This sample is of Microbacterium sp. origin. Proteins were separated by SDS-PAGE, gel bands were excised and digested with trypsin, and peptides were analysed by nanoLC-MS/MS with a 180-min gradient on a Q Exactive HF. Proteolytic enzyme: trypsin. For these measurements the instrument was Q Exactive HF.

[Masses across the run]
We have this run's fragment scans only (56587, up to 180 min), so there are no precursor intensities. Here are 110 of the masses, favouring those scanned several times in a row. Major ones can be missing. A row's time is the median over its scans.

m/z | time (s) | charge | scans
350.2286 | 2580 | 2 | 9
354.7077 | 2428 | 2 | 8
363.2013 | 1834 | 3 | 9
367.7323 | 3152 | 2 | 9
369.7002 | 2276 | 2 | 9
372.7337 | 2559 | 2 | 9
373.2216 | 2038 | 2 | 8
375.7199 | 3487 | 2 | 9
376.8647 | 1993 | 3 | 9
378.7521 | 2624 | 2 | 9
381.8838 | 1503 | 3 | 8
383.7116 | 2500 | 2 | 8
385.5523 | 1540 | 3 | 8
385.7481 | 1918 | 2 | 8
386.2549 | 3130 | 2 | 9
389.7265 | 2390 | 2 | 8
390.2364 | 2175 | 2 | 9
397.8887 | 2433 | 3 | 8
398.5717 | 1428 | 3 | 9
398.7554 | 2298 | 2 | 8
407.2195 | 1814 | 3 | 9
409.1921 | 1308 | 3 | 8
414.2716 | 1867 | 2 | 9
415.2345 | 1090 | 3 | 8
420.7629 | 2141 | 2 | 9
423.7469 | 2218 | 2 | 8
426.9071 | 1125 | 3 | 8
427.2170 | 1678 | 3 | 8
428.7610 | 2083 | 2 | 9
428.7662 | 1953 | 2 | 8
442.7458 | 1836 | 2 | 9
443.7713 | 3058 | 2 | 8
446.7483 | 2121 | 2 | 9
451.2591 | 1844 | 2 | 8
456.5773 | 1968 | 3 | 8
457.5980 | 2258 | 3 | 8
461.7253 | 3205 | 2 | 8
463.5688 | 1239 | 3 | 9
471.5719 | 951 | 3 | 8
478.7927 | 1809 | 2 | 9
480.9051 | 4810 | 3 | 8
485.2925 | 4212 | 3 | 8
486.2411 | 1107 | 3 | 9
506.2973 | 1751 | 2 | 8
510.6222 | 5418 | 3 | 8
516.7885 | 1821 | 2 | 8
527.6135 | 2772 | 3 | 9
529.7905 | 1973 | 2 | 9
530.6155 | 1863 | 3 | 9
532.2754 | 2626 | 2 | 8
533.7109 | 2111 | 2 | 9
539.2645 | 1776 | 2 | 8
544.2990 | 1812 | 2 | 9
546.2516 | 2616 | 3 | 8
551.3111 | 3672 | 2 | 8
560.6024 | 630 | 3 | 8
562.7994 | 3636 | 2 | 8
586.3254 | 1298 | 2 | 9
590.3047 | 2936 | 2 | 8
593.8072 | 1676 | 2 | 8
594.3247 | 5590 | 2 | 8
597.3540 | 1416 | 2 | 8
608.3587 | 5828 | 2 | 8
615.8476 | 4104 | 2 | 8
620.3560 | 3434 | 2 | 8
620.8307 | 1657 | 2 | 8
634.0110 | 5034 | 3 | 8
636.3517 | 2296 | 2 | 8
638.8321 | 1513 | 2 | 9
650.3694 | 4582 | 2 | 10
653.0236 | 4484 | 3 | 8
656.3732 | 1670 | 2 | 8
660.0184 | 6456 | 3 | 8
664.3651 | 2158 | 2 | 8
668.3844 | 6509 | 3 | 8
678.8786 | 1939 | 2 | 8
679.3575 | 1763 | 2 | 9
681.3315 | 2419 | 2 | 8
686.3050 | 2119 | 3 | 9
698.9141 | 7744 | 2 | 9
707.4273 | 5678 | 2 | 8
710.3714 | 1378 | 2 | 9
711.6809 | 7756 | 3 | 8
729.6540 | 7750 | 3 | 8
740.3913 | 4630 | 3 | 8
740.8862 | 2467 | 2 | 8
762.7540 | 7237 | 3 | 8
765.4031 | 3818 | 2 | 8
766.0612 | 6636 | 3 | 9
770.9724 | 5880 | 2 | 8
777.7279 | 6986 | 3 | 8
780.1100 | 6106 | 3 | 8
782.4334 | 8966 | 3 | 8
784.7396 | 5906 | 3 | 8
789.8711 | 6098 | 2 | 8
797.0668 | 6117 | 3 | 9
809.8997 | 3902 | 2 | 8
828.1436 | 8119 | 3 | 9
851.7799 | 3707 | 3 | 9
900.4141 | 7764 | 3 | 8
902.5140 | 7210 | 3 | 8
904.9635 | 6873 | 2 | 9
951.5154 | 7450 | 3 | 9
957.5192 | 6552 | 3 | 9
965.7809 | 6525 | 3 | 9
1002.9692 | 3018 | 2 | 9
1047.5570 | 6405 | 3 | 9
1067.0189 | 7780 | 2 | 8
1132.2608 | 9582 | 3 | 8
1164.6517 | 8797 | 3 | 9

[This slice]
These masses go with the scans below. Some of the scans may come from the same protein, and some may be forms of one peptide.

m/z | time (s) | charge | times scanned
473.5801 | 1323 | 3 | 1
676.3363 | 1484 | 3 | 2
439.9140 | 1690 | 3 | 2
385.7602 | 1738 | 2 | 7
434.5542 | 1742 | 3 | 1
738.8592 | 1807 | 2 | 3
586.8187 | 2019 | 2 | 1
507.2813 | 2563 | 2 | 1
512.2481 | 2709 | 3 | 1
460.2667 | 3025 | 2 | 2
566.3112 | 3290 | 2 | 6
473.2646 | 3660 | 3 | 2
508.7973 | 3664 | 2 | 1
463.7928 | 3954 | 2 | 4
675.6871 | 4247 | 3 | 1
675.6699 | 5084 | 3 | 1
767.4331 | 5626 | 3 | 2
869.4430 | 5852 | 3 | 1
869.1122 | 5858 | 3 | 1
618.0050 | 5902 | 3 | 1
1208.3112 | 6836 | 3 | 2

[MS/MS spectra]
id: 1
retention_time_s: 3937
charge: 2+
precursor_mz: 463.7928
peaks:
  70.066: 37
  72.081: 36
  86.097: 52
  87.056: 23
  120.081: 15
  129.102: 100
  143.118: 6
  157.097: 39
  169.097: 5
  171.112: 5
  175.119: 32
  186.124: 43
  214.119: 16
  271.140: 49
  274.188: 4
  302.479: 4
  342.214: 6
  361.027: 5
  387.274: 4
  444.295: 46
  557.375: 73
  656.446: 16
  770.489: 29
Possible identities:
#1 GVNVLGLVR: fair
#2 GVNVIGLVR: speculative
Peak labels (first sequence):
  129.102 a2
  557.375 y5
  86.097 imm(L/I)
  271.140 b3
  444.295 y4
  186.124 internal VN-CO
  157.097 b2
  72.081 imm(V)
  175.119 y1
  770.489 y7
  87.056 imm(N)
  656.446 y6
  214.119 internal VN
  143.118 internal LG-CO
  171.112 internal LG
  274.188 y2
  387.274 y3

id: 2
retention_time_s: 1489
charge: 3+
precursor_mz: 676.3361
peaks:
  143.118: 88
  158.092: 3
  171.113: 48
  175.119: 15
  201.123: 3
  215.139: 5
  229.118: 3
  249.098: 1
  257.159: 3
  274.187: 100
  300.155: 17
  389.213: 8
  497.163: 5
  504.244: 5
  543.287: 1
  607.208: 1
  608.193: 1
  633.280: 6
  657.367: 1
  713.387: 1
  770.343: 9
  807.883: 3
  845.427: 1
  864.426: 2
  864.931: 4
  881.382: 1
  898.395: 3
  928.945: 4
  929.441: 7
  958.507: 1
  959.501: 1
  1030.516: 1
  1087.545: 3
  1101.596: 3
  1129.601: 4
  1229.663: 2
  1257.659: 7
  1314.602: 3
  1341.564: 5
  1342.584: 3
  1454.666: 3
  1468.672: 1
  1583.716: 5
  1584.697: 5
Possible identities:
#1 AVELSGRPYGVQHEDDVR: firm
Peak labels:
  274.187 y2
  143.118 a2
  171.113 b2
  300.155 b3
  175.119 y1
  770.343 y6
  389.213 y3
  1257.659 b12
  929.441 y16^2 M+1
  633.280 y5
  504.244 y4
  497.163 internal HEDD
  928.945 y16^2
  1129.601 b11
  257.159 y2-NH3
  1314.602 y11
  158.092 y1-NH3
  807.883 y14^2
  229.118 internal VE
  201.123 internal LS
  1101.596 a11
  898.395 y7
  1229.663 a12
  864.426 y15^2
  881.382 y7-NH3
  713.387 b7

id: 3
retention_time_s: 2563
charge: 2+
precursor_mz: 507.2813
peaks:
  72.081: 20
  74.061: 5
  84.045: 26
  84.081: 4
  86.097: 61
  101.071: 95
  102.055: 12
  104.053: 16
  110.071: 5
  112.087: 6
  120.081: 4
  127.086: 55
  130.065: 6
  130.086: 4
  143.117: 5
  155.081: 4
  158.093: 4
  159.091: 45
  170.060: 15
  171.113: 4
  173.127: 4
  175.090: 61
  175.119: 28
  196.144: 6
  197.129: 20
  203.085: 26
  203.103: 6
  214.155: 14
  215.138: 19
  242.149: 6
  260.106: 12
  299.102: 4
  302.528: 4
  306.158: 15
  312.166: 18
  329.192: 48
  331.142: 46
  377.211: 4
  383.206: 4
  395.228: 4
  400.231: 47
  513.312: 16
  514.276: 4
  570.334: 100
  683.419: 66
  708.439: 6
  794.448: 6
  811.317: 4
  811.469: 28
Possible identities:
#1 AMQLGLAPGR: firm
Peak labels:
  570.334 y6
  101.071 imm(Q)
  683.419 y7
  175.090 a2
  86.097 imm(L/I)
  127.086 internal PG-CO
  329.192 y3
  400.231 y4
  331.142 b3
  175.119 y1
  811.469 y8
  84.045 imm(Q-NH3)
  203.085 b2
  312.166 y3-NH3
  513.312 y5
  104.053 imm(M)
  214.155 internal QL-CO
  260.106 internal MQ
  242.149 internal QL
  112.087 imm(R-NH3)
  794.448 y8-NH3
  143.117 internal LG-CO
  158.093 y1-NH3
  155.081 internal PG
  171.113 internal LG
  383.206 y4-NH3

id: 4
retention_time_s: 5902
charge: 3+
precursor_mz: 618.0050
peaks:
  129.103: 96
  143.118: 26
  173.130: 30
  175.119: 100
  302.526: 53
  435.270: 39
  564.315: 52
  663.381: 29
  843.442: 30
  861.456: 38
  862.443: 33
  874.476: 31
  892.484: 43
Possible identities:
#1 LDRFDLTVGTAVEFLR: tentative
#2 IDRFDLTVGTAVEFLR: tentative
Peak labels (first sequence):
  175.119 y1
  564.315 y4
  892.484 y8
  435.270 y3
  861.456 b7
  874.476 y8-H2O
  843.442 b7-H2O
  663.381 y5

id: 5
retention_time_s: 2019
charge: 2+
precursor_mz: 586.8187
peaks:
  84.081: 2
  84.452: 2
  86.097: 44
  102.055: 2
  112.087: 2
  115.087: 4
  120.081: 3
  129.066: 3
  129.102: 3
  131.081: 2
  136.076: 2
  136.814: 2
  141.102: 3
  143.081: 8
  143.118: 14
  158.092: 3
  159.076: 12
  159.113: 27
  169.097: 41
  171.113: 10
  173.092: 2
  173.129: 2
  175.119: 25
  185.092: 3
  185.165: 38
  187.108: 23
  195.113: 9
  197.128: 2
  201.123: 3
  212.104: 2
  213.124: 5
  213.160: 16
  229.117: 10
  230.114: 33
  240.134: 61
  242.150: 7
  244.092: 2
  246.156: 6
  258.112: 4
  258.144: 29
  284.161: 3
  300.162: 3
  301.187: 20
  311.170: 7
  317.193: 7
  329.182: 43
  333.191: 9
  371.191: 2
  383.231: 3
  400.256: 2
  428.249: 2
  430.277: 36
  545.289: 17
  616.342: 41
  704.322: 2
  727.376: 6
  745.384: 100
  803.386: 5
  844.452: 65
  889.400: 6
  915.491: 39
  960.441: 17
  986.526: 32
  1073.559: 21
Possible identities:
#1 VSAAVEADIAAR: firm
Peak labels:
  745.384 y7
  844.452 y8
  240.134 b3-H2O
  86.097 imm(L/I)
  329.182 b4
  616.342 y6
  169.097 b2-H2O
  915.491 y9
  430.277 y4
  230.114 internal SAA
  986.526 y10
  258.144 b3
  159.113 a2
  175.119 y1
  187.108 b2
  1073.559 y11
  301.187 a4
  143.118 internal AV-CO
  159.076 internal SA
  229.117 internal VE
  171.113 internal AV
  143.081 internal AA
  311.170 b4-H2O
  317.193 y3
  242.150 internal AAV
  727.376 y7-H2O
  246.156 y2
  115.087 internal AA-CO
  201.123 internal VE-CO
  158.092 y1-NH3
  212.104 internal SAA-H2O
  102.055 imm(E)
  371.191 internal AAVE
  400.256 a5
  428.249 b5
  131.081 internal SA-CO
  112.087 imm(R-NH3)

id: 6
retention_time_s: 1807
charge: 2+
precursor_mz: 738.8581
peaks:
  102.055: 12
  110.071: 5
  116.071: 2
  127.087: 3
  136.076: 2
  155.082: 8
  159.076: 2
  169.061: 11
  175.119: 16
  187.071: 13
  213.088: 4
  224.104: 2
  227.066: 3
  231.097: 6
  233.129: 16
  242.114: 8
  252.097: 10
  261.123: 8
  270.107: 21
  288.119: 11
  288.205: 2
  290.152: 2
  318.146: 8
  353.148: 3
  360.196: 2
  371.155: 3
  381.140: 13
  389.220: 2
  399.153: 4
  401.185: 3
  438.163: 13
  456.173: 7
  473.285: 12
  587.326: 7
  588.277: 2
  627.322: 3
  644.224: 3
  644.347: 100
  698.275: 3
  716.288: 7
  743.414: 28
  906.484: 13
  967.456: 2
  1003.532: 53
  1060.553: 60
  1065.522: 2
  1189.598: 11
Possible identities:
#1 EGTEGPYVGNGGAIR: firm
Peak labels:
  644.347 y7
  1060.553 y11
  1003.532 y10
  743.414 y8
  270.107 b3-H2O
  233.129 internal PY-CO
  175.119 y1
  187.071 b2
  906.484 y9
  102.055 a1
  473.285 y5
  288.119 b3
  1189.598 y12
  169.061 b2-H2O
  261.123 internal PY
  318.146 internal GPY
  155.082 internal GP
  716.288 b7-H2O
  587.326 y6
  456.173 b5-H2O
  231.097 internal TE
  213.088 internal TE-H2O
  399.153 b4-H2O
  127.087 internal GP-CO
  627.322 y7-NH3
  136.076 imm(Y)
  588.277 internal PYVGNG
  159.076 a2
  288.205 y2

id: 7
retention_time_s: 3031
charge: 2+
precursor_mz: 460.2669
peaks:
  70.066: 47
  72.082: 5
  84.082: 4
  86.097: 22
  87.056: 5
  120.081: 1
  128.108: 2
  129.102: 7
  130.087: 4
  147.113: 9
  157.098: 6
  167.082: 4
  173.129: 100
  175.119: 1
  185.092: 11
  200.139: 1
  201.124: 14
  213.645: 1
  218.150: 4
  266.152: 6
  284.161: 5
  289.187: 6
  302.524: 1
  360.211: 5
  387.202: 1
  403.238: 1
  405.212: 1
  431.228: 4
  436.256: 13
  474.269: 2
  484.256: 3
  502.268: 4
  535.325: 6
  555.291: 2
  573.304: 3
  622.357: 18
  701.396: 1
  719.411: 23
Possible identities:
#1 SLPSVFAAK: firm
Peak labels:
  173.129 a2
  70.066 imm(P)
  719.411 y7
  86.097 imm(L/I)
  622.357 y6
  201.124 b2
  436.256 y4
  185.092 internal PS
  147.113 y1
  129.102 y1-H2O
  157.098 internal PS-CO
  535.325 y5
  266.152 internal PSV-H2O
  289.187 y3
  284.161 internal PSV
  360.211 y7^2
  72.082 imm(V)
  218.150 y2
  130.087 y1-NH3
  167.082 internal PS-H2O
  502.268 internal PSVFA
  431.228 internal PSVF
  84.082 imm(K-NH3)
  573.304 internal PSVFAA
  200.139 y2-H2O
  405.212 internal SVFA
  120.081 imm(F)
  701.396 y7-H2O

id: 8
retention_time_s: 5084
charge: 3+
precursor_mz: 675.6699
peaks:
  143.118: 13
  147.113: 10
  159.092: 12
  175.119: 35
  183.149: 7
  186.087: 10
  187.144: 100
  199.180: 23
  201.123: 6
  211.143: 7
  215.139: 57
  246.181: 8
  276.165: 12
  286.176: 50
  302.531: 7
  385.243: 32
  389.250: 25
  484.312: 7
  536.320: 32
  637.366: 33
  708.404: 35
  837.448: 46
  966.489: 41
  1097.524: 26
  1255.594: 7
Possible identities:
#1 TIAVVGGGDSAMEEATFLTR: firm
Peak labels:
  187.144 a2
  215.139 b2
  286.176 b3
  837.448 y7
  966.489 y8
  708.404 y6
  175.119 y1
  637.366 y5
  536.320 y4
  385.243 b4
  1097.524 y9
  389.250 y3
  276.165 y2
  1255.594 y11
  484.312 b5

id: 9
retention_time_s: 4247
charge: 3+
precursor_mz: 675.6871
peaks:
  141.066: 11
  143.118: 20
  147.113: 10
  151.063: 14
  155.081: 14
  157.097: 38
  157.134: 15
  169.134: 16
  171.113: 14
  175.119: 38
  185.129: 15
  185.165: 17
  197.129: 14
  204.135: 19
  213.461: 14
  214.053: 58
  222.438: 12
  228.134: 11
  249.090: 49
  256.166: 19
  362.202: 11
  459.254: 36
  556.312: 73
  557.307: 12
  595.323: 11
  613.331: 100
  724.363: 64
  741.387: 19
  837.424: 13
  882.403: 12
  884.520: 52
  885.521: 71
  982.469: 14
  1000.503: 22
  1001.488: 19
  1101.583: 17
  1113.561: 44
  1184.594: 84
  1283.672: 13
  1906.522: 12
Possible identities:
#1 GVLDLDHSYLAVQGPPGTGK selected as M+1: firm
Peak labels:
  613.331 b6
  1184.594 b11
  556.312 y6
  724.363 y8-NH3
  1113.561 b10
  157.097 b2
  459.254 y5
  143.118 internal AV-CO
  741.387 y8
  204.135 y2
  157.134 internal LA-CO
  185.129 internal LA
  155.081 internal GP
  982.469 b9-H2O
  171.113 internal AV
  837.424 b8
  1283.672 b12
  228.134 internal VQ
  362.202 y4
  595.323 y7-H2O
  147.113 y1

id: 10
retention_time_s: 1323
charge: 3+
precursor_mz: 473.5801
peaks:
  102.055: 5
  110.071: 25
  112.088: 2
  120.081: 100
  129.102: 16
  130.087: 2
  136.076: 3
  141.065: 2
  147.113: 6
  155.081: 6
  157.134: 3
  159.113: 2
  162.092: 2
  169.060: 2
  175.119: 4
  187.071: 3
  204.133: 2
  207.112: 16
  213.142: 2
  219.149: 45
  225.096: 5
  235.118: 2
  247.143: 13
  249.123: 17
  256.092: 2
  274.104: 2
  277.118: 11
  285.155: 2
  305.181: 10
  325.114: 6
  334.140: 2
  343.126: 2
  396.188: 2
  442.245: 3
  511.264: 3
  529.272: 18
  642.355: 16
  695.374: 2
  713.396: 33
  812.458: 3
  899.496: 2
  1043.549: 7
Possible identities:
#1 VFEGSSVAISHTGK: firm
Peak labels:
  120.081 imm(F)
  219.149 a2
  713.396 y7
  110.071 imm(H)
  529.272 y5
  249.123 internal FE-CO
  642.355 y6
  129.102 y1-H2O
  247.143 b2
  277.118 internal FE
  305.181 y3
  1043.549 y11
  147.113 y1
  102.055 imm(E)
  225.096 internal SH
  812.458 y8
  442.245 y4
  187.071 internal EG
  511.264 y5-H2O
  256.092 internal EGS-H2O
  899.496 y9
  334.140 internal FEG
  204.133 y2
  695.374 y7-H2O
  130.087 y1-NH3
  274.104 internal EGS
  169.060 internal EG-H2O

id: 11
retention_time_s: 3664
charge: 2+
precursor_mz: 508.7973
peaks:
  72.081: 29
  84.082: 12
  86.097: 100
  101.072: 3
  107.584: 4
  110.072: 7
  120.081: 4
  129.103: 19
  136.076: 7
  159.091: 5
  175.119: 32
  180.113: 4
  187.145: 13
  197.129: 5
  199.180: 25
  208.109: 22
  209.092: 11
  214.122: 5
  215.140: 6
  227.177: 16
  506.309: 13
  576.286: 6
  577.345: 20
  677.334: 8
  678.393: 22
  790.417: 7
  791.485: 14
Possible identities:
#1 QPLTAAFLR: firm
Peak labels:
  86.097 imm(L/I)
  175.119 y1
  208.109 b2-H2O
  678.393 y6
  577.345 y5
  791.485 y7
  187.145 internal LT-CO
  506.309 y4
  209.092 b2-NH3
  215.140 internal LT
  197.129 internal LT-H2O
  120.081 imm(F)
  101.072 a1

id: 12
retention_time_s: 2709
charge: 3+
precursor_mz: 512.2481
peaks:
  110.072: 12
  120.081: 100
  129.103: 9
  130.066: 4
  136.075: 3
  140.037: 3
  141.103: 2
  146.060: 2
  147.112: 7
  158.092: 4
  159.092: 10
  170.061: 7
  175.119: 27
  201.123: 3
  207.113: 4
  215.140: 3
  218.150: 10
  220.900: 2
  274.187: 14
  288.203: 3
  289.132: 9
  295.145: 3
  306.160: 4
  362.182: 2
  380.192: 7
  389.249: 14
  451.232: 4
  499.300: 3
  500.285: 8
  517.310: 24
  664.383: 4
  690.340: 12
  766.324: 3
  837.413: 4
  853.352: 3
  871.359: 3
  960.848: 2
Possible identities:
#1 EIHAMSDSFQTLR: firm
Peak labels:
  120.081 imm(F)
  175.119 y1
  517.310 y4
  389.249 y3
  110.072 imm(H)
  500.285 y4-NH3
  380.192 b3
  451.232 b4
  664.383 y5
  158.092 y1-NH3
  766.324 b7-H2O
  871.359 b8
  215.140 a2
  853.352 b8-H2O
  288.203 y2
  499.300 y4-H2O
  362.182 b3-H2O

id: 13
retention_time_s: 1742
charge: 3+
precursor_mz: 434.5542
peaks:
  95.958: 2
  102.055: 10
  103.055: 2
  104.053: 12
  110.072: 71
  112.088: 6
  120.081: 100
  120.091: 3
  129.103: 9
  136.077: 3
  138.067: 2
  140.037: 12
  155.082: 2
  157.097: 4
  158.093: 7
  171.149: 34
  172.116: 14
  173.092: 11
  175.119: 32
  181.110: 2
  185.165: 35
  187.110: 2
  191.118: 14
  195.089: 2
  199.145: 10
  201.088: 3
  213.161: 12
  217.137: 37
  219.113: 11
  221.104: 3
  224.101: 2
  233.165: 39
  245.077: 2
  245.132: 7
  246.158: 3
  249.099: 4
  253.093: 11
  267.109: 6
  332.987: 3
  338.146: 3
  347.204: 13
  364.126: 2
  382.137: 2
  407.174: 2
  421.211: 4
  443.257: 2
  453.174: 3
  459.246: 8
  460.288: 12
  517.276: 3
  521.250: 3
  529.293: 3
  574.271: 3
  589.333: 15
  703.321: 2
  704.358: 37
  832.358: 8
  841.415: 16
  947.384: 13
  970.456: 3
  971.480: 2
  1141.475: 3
Possible identities:
#1 LFAEHDEITAR: firm
Peak labels:
  120.081 imm(F)
  110.072 imm(H)
  233.165 a2
  704.358 y6
  175.119 y1
  841.415 y7
  589.333 y5
  191.118 internal FA-CO
  347.204 y3
  460.288 y4
  173.092 internal TA
  253.093 internal HD
  219.113 internal FA
  102.055 imm(E)
  158.093 y1-NH3
  267.109 internal EH
  112.088 imm(R-NH3)
  249.099 internal EH-H2O
  421.211 y7^2
  970.456 y8
  338.146 internal AEH
  521.250 y9^2
  201.088 internal AE
  246.158 y2
  453.174 internal AEHD
  364.126 internal EHD-H2O
  443.257 y4-NH3
  155.082 internal TA-H2O
  245.077 internal DE
  382.137 internal EHD

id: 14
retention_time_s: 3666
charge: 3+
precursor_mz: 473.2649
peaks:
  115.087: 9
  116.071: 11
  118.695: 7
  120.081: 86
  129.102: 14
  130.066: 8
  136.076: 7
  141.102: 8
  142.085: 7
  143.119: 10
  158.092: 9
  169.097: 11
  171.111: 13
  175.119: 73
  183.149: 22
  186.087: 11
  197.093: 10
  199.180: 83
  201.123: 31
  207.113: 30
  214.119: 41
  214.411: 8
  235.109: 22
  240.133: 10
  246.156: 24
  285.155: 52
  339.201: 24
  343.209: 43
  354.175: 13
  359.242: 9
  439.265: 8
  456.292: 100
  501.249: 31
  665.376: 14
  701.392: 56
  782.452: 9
Possible identities:
#1 VNAVSFVGSTPIAR: firm
Peak labels:
  456.292 y4
  120.081 imm(F)
  175.119 y1
  701.392 y7
  285.155 b3
  214.119 b2
  207.113 internal SF-CO
  246.156 y2
  235.109 internal SF
  171.111 internal AV
  186.087 internal NA
  143.119 internal AV-CO
  197.093 b2-NH3
  782.452 y8-H2O
  359.242 y3
  158.092 y1-NH3
  439.265 y4-NH3

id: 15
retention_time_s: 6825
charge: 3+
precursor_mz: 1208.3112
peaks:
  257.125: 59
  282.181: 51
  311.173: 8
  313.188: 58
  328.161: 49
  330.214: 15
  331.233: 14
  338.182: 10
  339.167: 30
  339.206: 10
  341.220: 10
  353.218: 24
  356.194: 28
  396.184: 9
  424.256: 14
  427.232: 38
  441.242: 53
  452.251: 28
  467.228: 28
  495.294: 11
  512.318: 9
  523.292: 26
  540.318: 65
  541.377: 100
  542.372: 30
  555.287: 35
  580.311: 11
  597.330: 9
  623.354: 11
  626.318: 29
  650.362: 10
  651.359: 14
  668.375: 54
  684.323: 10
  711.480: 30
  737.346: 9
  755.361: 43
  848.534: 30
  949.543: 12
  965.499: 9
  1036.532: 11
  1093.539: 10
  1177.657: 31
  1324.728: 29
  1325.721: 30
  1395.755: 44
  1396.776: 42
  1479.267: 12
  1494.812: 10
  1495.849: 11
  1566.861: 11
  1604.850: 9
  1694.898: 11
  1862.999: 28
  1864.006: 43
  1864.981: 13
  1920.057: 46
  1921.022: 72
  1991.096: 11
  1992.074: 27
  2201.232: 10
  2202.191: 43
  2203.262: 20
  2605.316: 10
Possible identities:
#1 IAQQVGAPLAAGTDEPLAGPAEAVAFAEEHGLPIAIK: firm
Peak labels:
  541.377 y5
  540.318 b5
  257.125 internal QQ
  313.188 b3
  668.375 b7
  441.242 b4
  282.181 internal APL
  328.161 internal AQQ
  1920.057 y19
  1395.755 y13
  1864.006 y18 M+1
  427.232 internal AQQV
  1177.657 y11
  711.480 y7
  1325.721 y12 M+1
  848.534 y8
  1324.728 y12
  1862.999 y18
  356.194 internal QQV
  523.292 b5-NH3
  353.218 internal APLA
  331.233 y3
  949.543 b10
  580.311 b6-NH3
  1694.898 y16
  1991.096 y20
  2201.232 y22
  1494.812 y14
  650.362 b7-H2O
  597.330 b6
  512.318 a5

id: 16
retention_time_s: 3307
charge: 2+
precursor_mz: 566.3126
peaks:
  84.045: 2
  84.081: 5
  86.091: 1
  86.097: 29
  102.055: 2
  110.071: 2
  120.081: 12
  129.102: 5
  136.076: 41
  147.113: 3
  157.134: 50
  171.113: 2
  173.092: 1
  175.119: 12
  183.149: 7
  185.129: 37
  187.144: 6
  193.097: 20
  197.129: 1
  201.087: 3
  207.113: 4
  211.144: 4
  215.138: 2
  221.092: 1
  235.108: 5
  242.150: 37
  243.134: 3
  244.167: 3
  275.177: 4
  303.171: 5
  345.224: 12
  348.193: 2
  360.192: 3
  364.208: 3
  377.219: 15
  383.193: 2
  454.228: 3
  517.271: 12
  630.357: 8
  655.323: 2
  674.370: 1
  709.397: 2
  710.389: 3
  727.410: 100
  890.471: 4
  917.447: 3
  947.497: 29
Possible identities:
#1 ALGYPLGDAVR: firm
Peak labels:
  727.410 y7
  157.134 a2
  136.076 imm(Y)
  242.150 b3
  185.129 b2
  86.097 imm(L/I)
  947.497 y9
  193.097 internal GY-CO
  345.224 y3
  517.271 y5
  175.119 y1
  630.357 y6
  183.149 internal PL-CO
  890.471 y8
  211.144 internal PL
  364.208 y7^2
  710.389 y7-NH3
  454.228 internal PLGDA
  383.193 internal PLGD
  709.397 y7-H2O
  171.113 internal LG
  221.092 internal GY

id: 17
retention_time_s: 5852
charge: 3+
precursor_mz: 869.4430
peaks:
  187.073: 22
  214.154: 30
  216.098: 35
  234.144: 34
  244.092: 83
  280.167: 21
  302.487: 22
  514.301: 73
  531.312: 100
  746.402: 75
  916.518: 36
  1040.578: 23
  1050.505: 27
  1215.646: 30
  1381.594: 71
Possible identities:
#1 TTEGETGTSVSQIVADLGISQPTVSK selected as M+1: tentative
#2 TTEGETGTSVSQ[+0.9840]IVADLGISQPTVSK: speculative
Peak labels (first sequence):
  531.312 y5
  746.402 y7
  216.098 internal SQ
  234.144 y2
  1215.646 y12
  187.073 internal EG

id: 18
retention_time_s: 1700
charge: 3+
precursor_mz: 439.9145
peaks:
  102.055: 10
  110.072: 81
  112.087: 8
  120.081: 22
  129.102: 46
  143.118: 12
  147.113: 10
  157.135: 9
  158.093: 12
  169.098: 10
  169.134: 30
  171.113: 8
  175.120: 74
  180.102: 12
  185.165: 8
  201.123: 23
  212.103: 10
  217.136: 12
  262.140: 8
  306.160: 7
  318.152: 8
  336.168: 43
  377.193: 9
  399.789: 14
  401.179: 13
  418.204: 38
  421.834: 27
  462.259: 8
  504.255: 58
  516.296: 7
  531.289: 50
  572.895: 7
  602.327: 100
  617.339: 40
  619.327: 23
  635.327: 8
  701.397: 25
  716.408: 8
Possible identities:
#1 PTHPAIVALQDR: firm
Peak labels:
  602.327 y5
  110.072 imm(H)
  175.120 y1
  504.255 b5
  531.289 y4
  336.168 b3
  617.339 b6
  418.204 y3
  701.397 y6
  401.179 y3-NH3
  158.093 y1-NH3
  169.098 internal PA
  171.113 a2
  318.152 b3-H2O
  716.408 b7
  112.087 imm(R-NH3)

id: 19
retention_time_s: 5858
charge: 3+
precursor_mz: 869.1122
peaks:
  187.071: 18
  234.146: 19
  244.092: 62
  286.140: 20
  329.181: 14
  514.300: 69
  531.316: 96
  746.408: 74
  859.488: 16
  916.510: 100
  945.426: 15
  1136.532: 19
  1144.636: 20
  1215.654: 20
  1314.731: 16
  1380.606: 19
Possible identities:
#1 TTEGETGTSVSQIVADLGISQPTVSK: good
Peak labels:
  916.510 y9
  531.316 y5
  746.408 y7
  1215.654 y12
  286.140 internal VAD
  1144.636 y11
  234.146 y2
  187.071 internal EG
  859.488 y8
  1314.731 y13
  945.426 b10-H2O
  329.181 internal SQI

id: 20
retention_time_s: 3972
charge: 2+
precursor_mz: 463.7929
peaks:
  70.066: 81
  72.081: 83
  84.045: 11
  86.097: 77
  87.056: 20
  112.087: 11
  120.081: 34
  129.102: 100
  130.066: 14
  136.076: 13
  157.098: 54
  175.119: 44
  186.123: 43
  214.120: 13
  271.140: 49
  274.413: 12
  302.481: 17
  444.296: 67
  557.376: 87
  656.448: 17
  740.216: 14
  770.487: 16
Possible identities:
#1 GVNVLGLVR: fair
#2 GVNVIGLVR: speculative
Peak labels (first sequence):
  129.102 a2
  557.376 y5
  72.081 imm(V)
  86.097 imm(L/I)
  444.296 y4
  157.098 b2
  271.140 b3
  175.119 y1
  186.123 internal VN-CO
  87.056 imm(N)
  656.448 y6
  770.487 y7
  214.120 internal VN
  112.087 imm(R-NH3)

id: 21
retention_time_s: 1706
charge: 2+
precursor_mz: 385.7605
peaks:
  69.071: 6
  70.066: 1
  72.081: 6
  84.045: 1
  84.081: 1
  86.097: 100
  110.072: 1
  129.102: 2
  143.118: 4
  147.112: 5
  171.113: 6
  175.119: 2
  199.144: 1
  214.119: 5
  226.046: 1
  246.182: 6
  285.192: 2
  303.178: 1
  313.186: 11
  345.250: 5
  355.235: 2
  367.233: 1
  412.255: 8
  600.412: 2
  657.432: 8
Possible identities:
#1 IGGVVVVK: fair
Peak labels:
  86.097 imm(L/I)
  313.186 internal GGVV
  657.432 y7
  72.081 imm(V)
  246.182 y2
  171.113 b2
  345.250 y3
  214.119 internal GGV
  147.112 y1
  143.118 a2
  600.412 y6
  355.235 internal GVVV
  129.102 y1-H2O
  199.144 internal VV
  84.081 imm(K-NH3)

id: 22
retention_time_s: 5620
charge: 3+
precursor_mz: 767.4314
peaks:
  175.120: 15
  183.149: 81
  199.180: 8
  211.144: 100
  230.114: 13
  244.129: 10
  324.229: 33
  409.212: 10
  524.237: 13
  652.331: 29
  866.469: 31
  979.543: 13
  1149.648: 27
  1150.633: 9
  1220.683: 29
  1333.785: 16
Possible identities:
#1 LPLIDDDGKLAGLITIKDFDK: tentative
#2 LPLVDDEGKLAGLITIKDFDK: tentative
Peak labels (first sequence):
  211.144 b2
  183.149 a2
  324.229 b3
  866.469 y7
  652.331 y5
  1220.683 y11
  1149.648 y10
  1333.785 y12
  524.237 y4
  979.543 y8
  409.212 y3
  244.129 y2-H2O

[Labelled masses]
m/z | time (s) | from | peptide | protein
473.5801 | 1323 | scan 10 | VFEGSSVAISHTGK | Protein phosphatase 2C domain-containing protein (A0ACD4B6I0)
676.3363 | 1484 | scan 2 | AVELSGRPYGVQHEDDVR | -
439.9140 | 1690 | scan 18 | PTHPAIVALQDR | -
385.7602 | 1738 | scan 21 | IGGVVVVK (uncertain) | sucC, if the peptide is right
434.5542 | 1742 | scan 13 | LFAEHDEITAR | Uncharacterized protein (A0ACD4B6P2)
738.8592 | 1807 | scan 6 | EGTEGPYVGNGGAIR | 3-isopropylmalate dehydrogenase (A0ACD4B1X5)
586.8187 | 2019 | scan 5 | VSAAVEADIAAR | 3-isopropylmalate dehydrogenase (A0ACD4B1X5)
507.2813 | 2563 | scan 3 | AMQLGLAPGR | Protein phosphatase 2C domain-containing protein (A0ACD4B6I0)
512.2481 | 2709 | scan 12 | EIHAMSDSFQTLR | zapE
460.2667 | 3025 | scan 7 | SLPSVFAAK | -
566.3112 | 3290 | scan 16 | ALGYPLGDAVR | -
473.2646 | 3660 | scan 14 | VNAVSFVGSTPIAR | -
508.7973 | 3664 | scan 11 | QPLTAAFLR | Uncharacterized protein (A0ACD4B6P2)
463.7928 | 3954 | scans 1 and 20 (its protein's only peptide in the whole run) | GVNVLGLVR (I or L uncertain) | enoyl-[acyl-carrier-protein] reductase (A0A147EW67) (rests on one peptide)
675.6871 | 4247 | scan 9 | GVLDLDHSYLAVQGPPGTGK selected as M+1 | -
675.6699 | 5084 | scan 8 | TIAVVGGGDSAMEEATFLTR | trxB
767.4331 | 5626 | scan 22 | LPLIDDDGKLAGLITIKDFDK (only a guess) | -
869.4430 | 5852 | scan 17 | TTEGETGTSVSQIVADLGISQPTVSK selected as M+1 (only a guess) | -
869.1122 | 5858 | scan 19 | TTEGETGTSVSQIVADLGISQPTVSK | -
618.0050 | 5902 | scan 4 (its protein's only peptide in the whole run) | LDRFDLTVGTAVEFLR (I or L uncertain) | Metallopeptidase family protein (A0AAJ5SHD8) (rests on one peptide)
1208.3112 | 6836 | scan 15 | IAQQVGAPLAAGTDEPLAGPAEAVAFAEEHGLPIAIK | -

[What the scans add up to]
- Scans 3 and 10: 2 peptides of Protein phosphatase 2C domain-containing protein (NMQ05_00160, A0ACD4B6I0, Microbacterium maritypicum). These scans cover residues 2-15 and 205-214 of its 433 residues.
- Scans 5 and 6: 2 peptides of 3-isopropylmalate dehydrogenase (NMQ05_10030, A0ACD4B1X5, Microbacterium maritypicum). These scans cover residues 134-148 and 319-330 of its 347 residues.
- Scans 11 and 13: 2 peptides of Uncharacterized protein (NMQ05_00950, A0ACD4B6P2, Microbacterium maritypicum). These scans cover residues 91-101 and 123-131 of its 281 residues.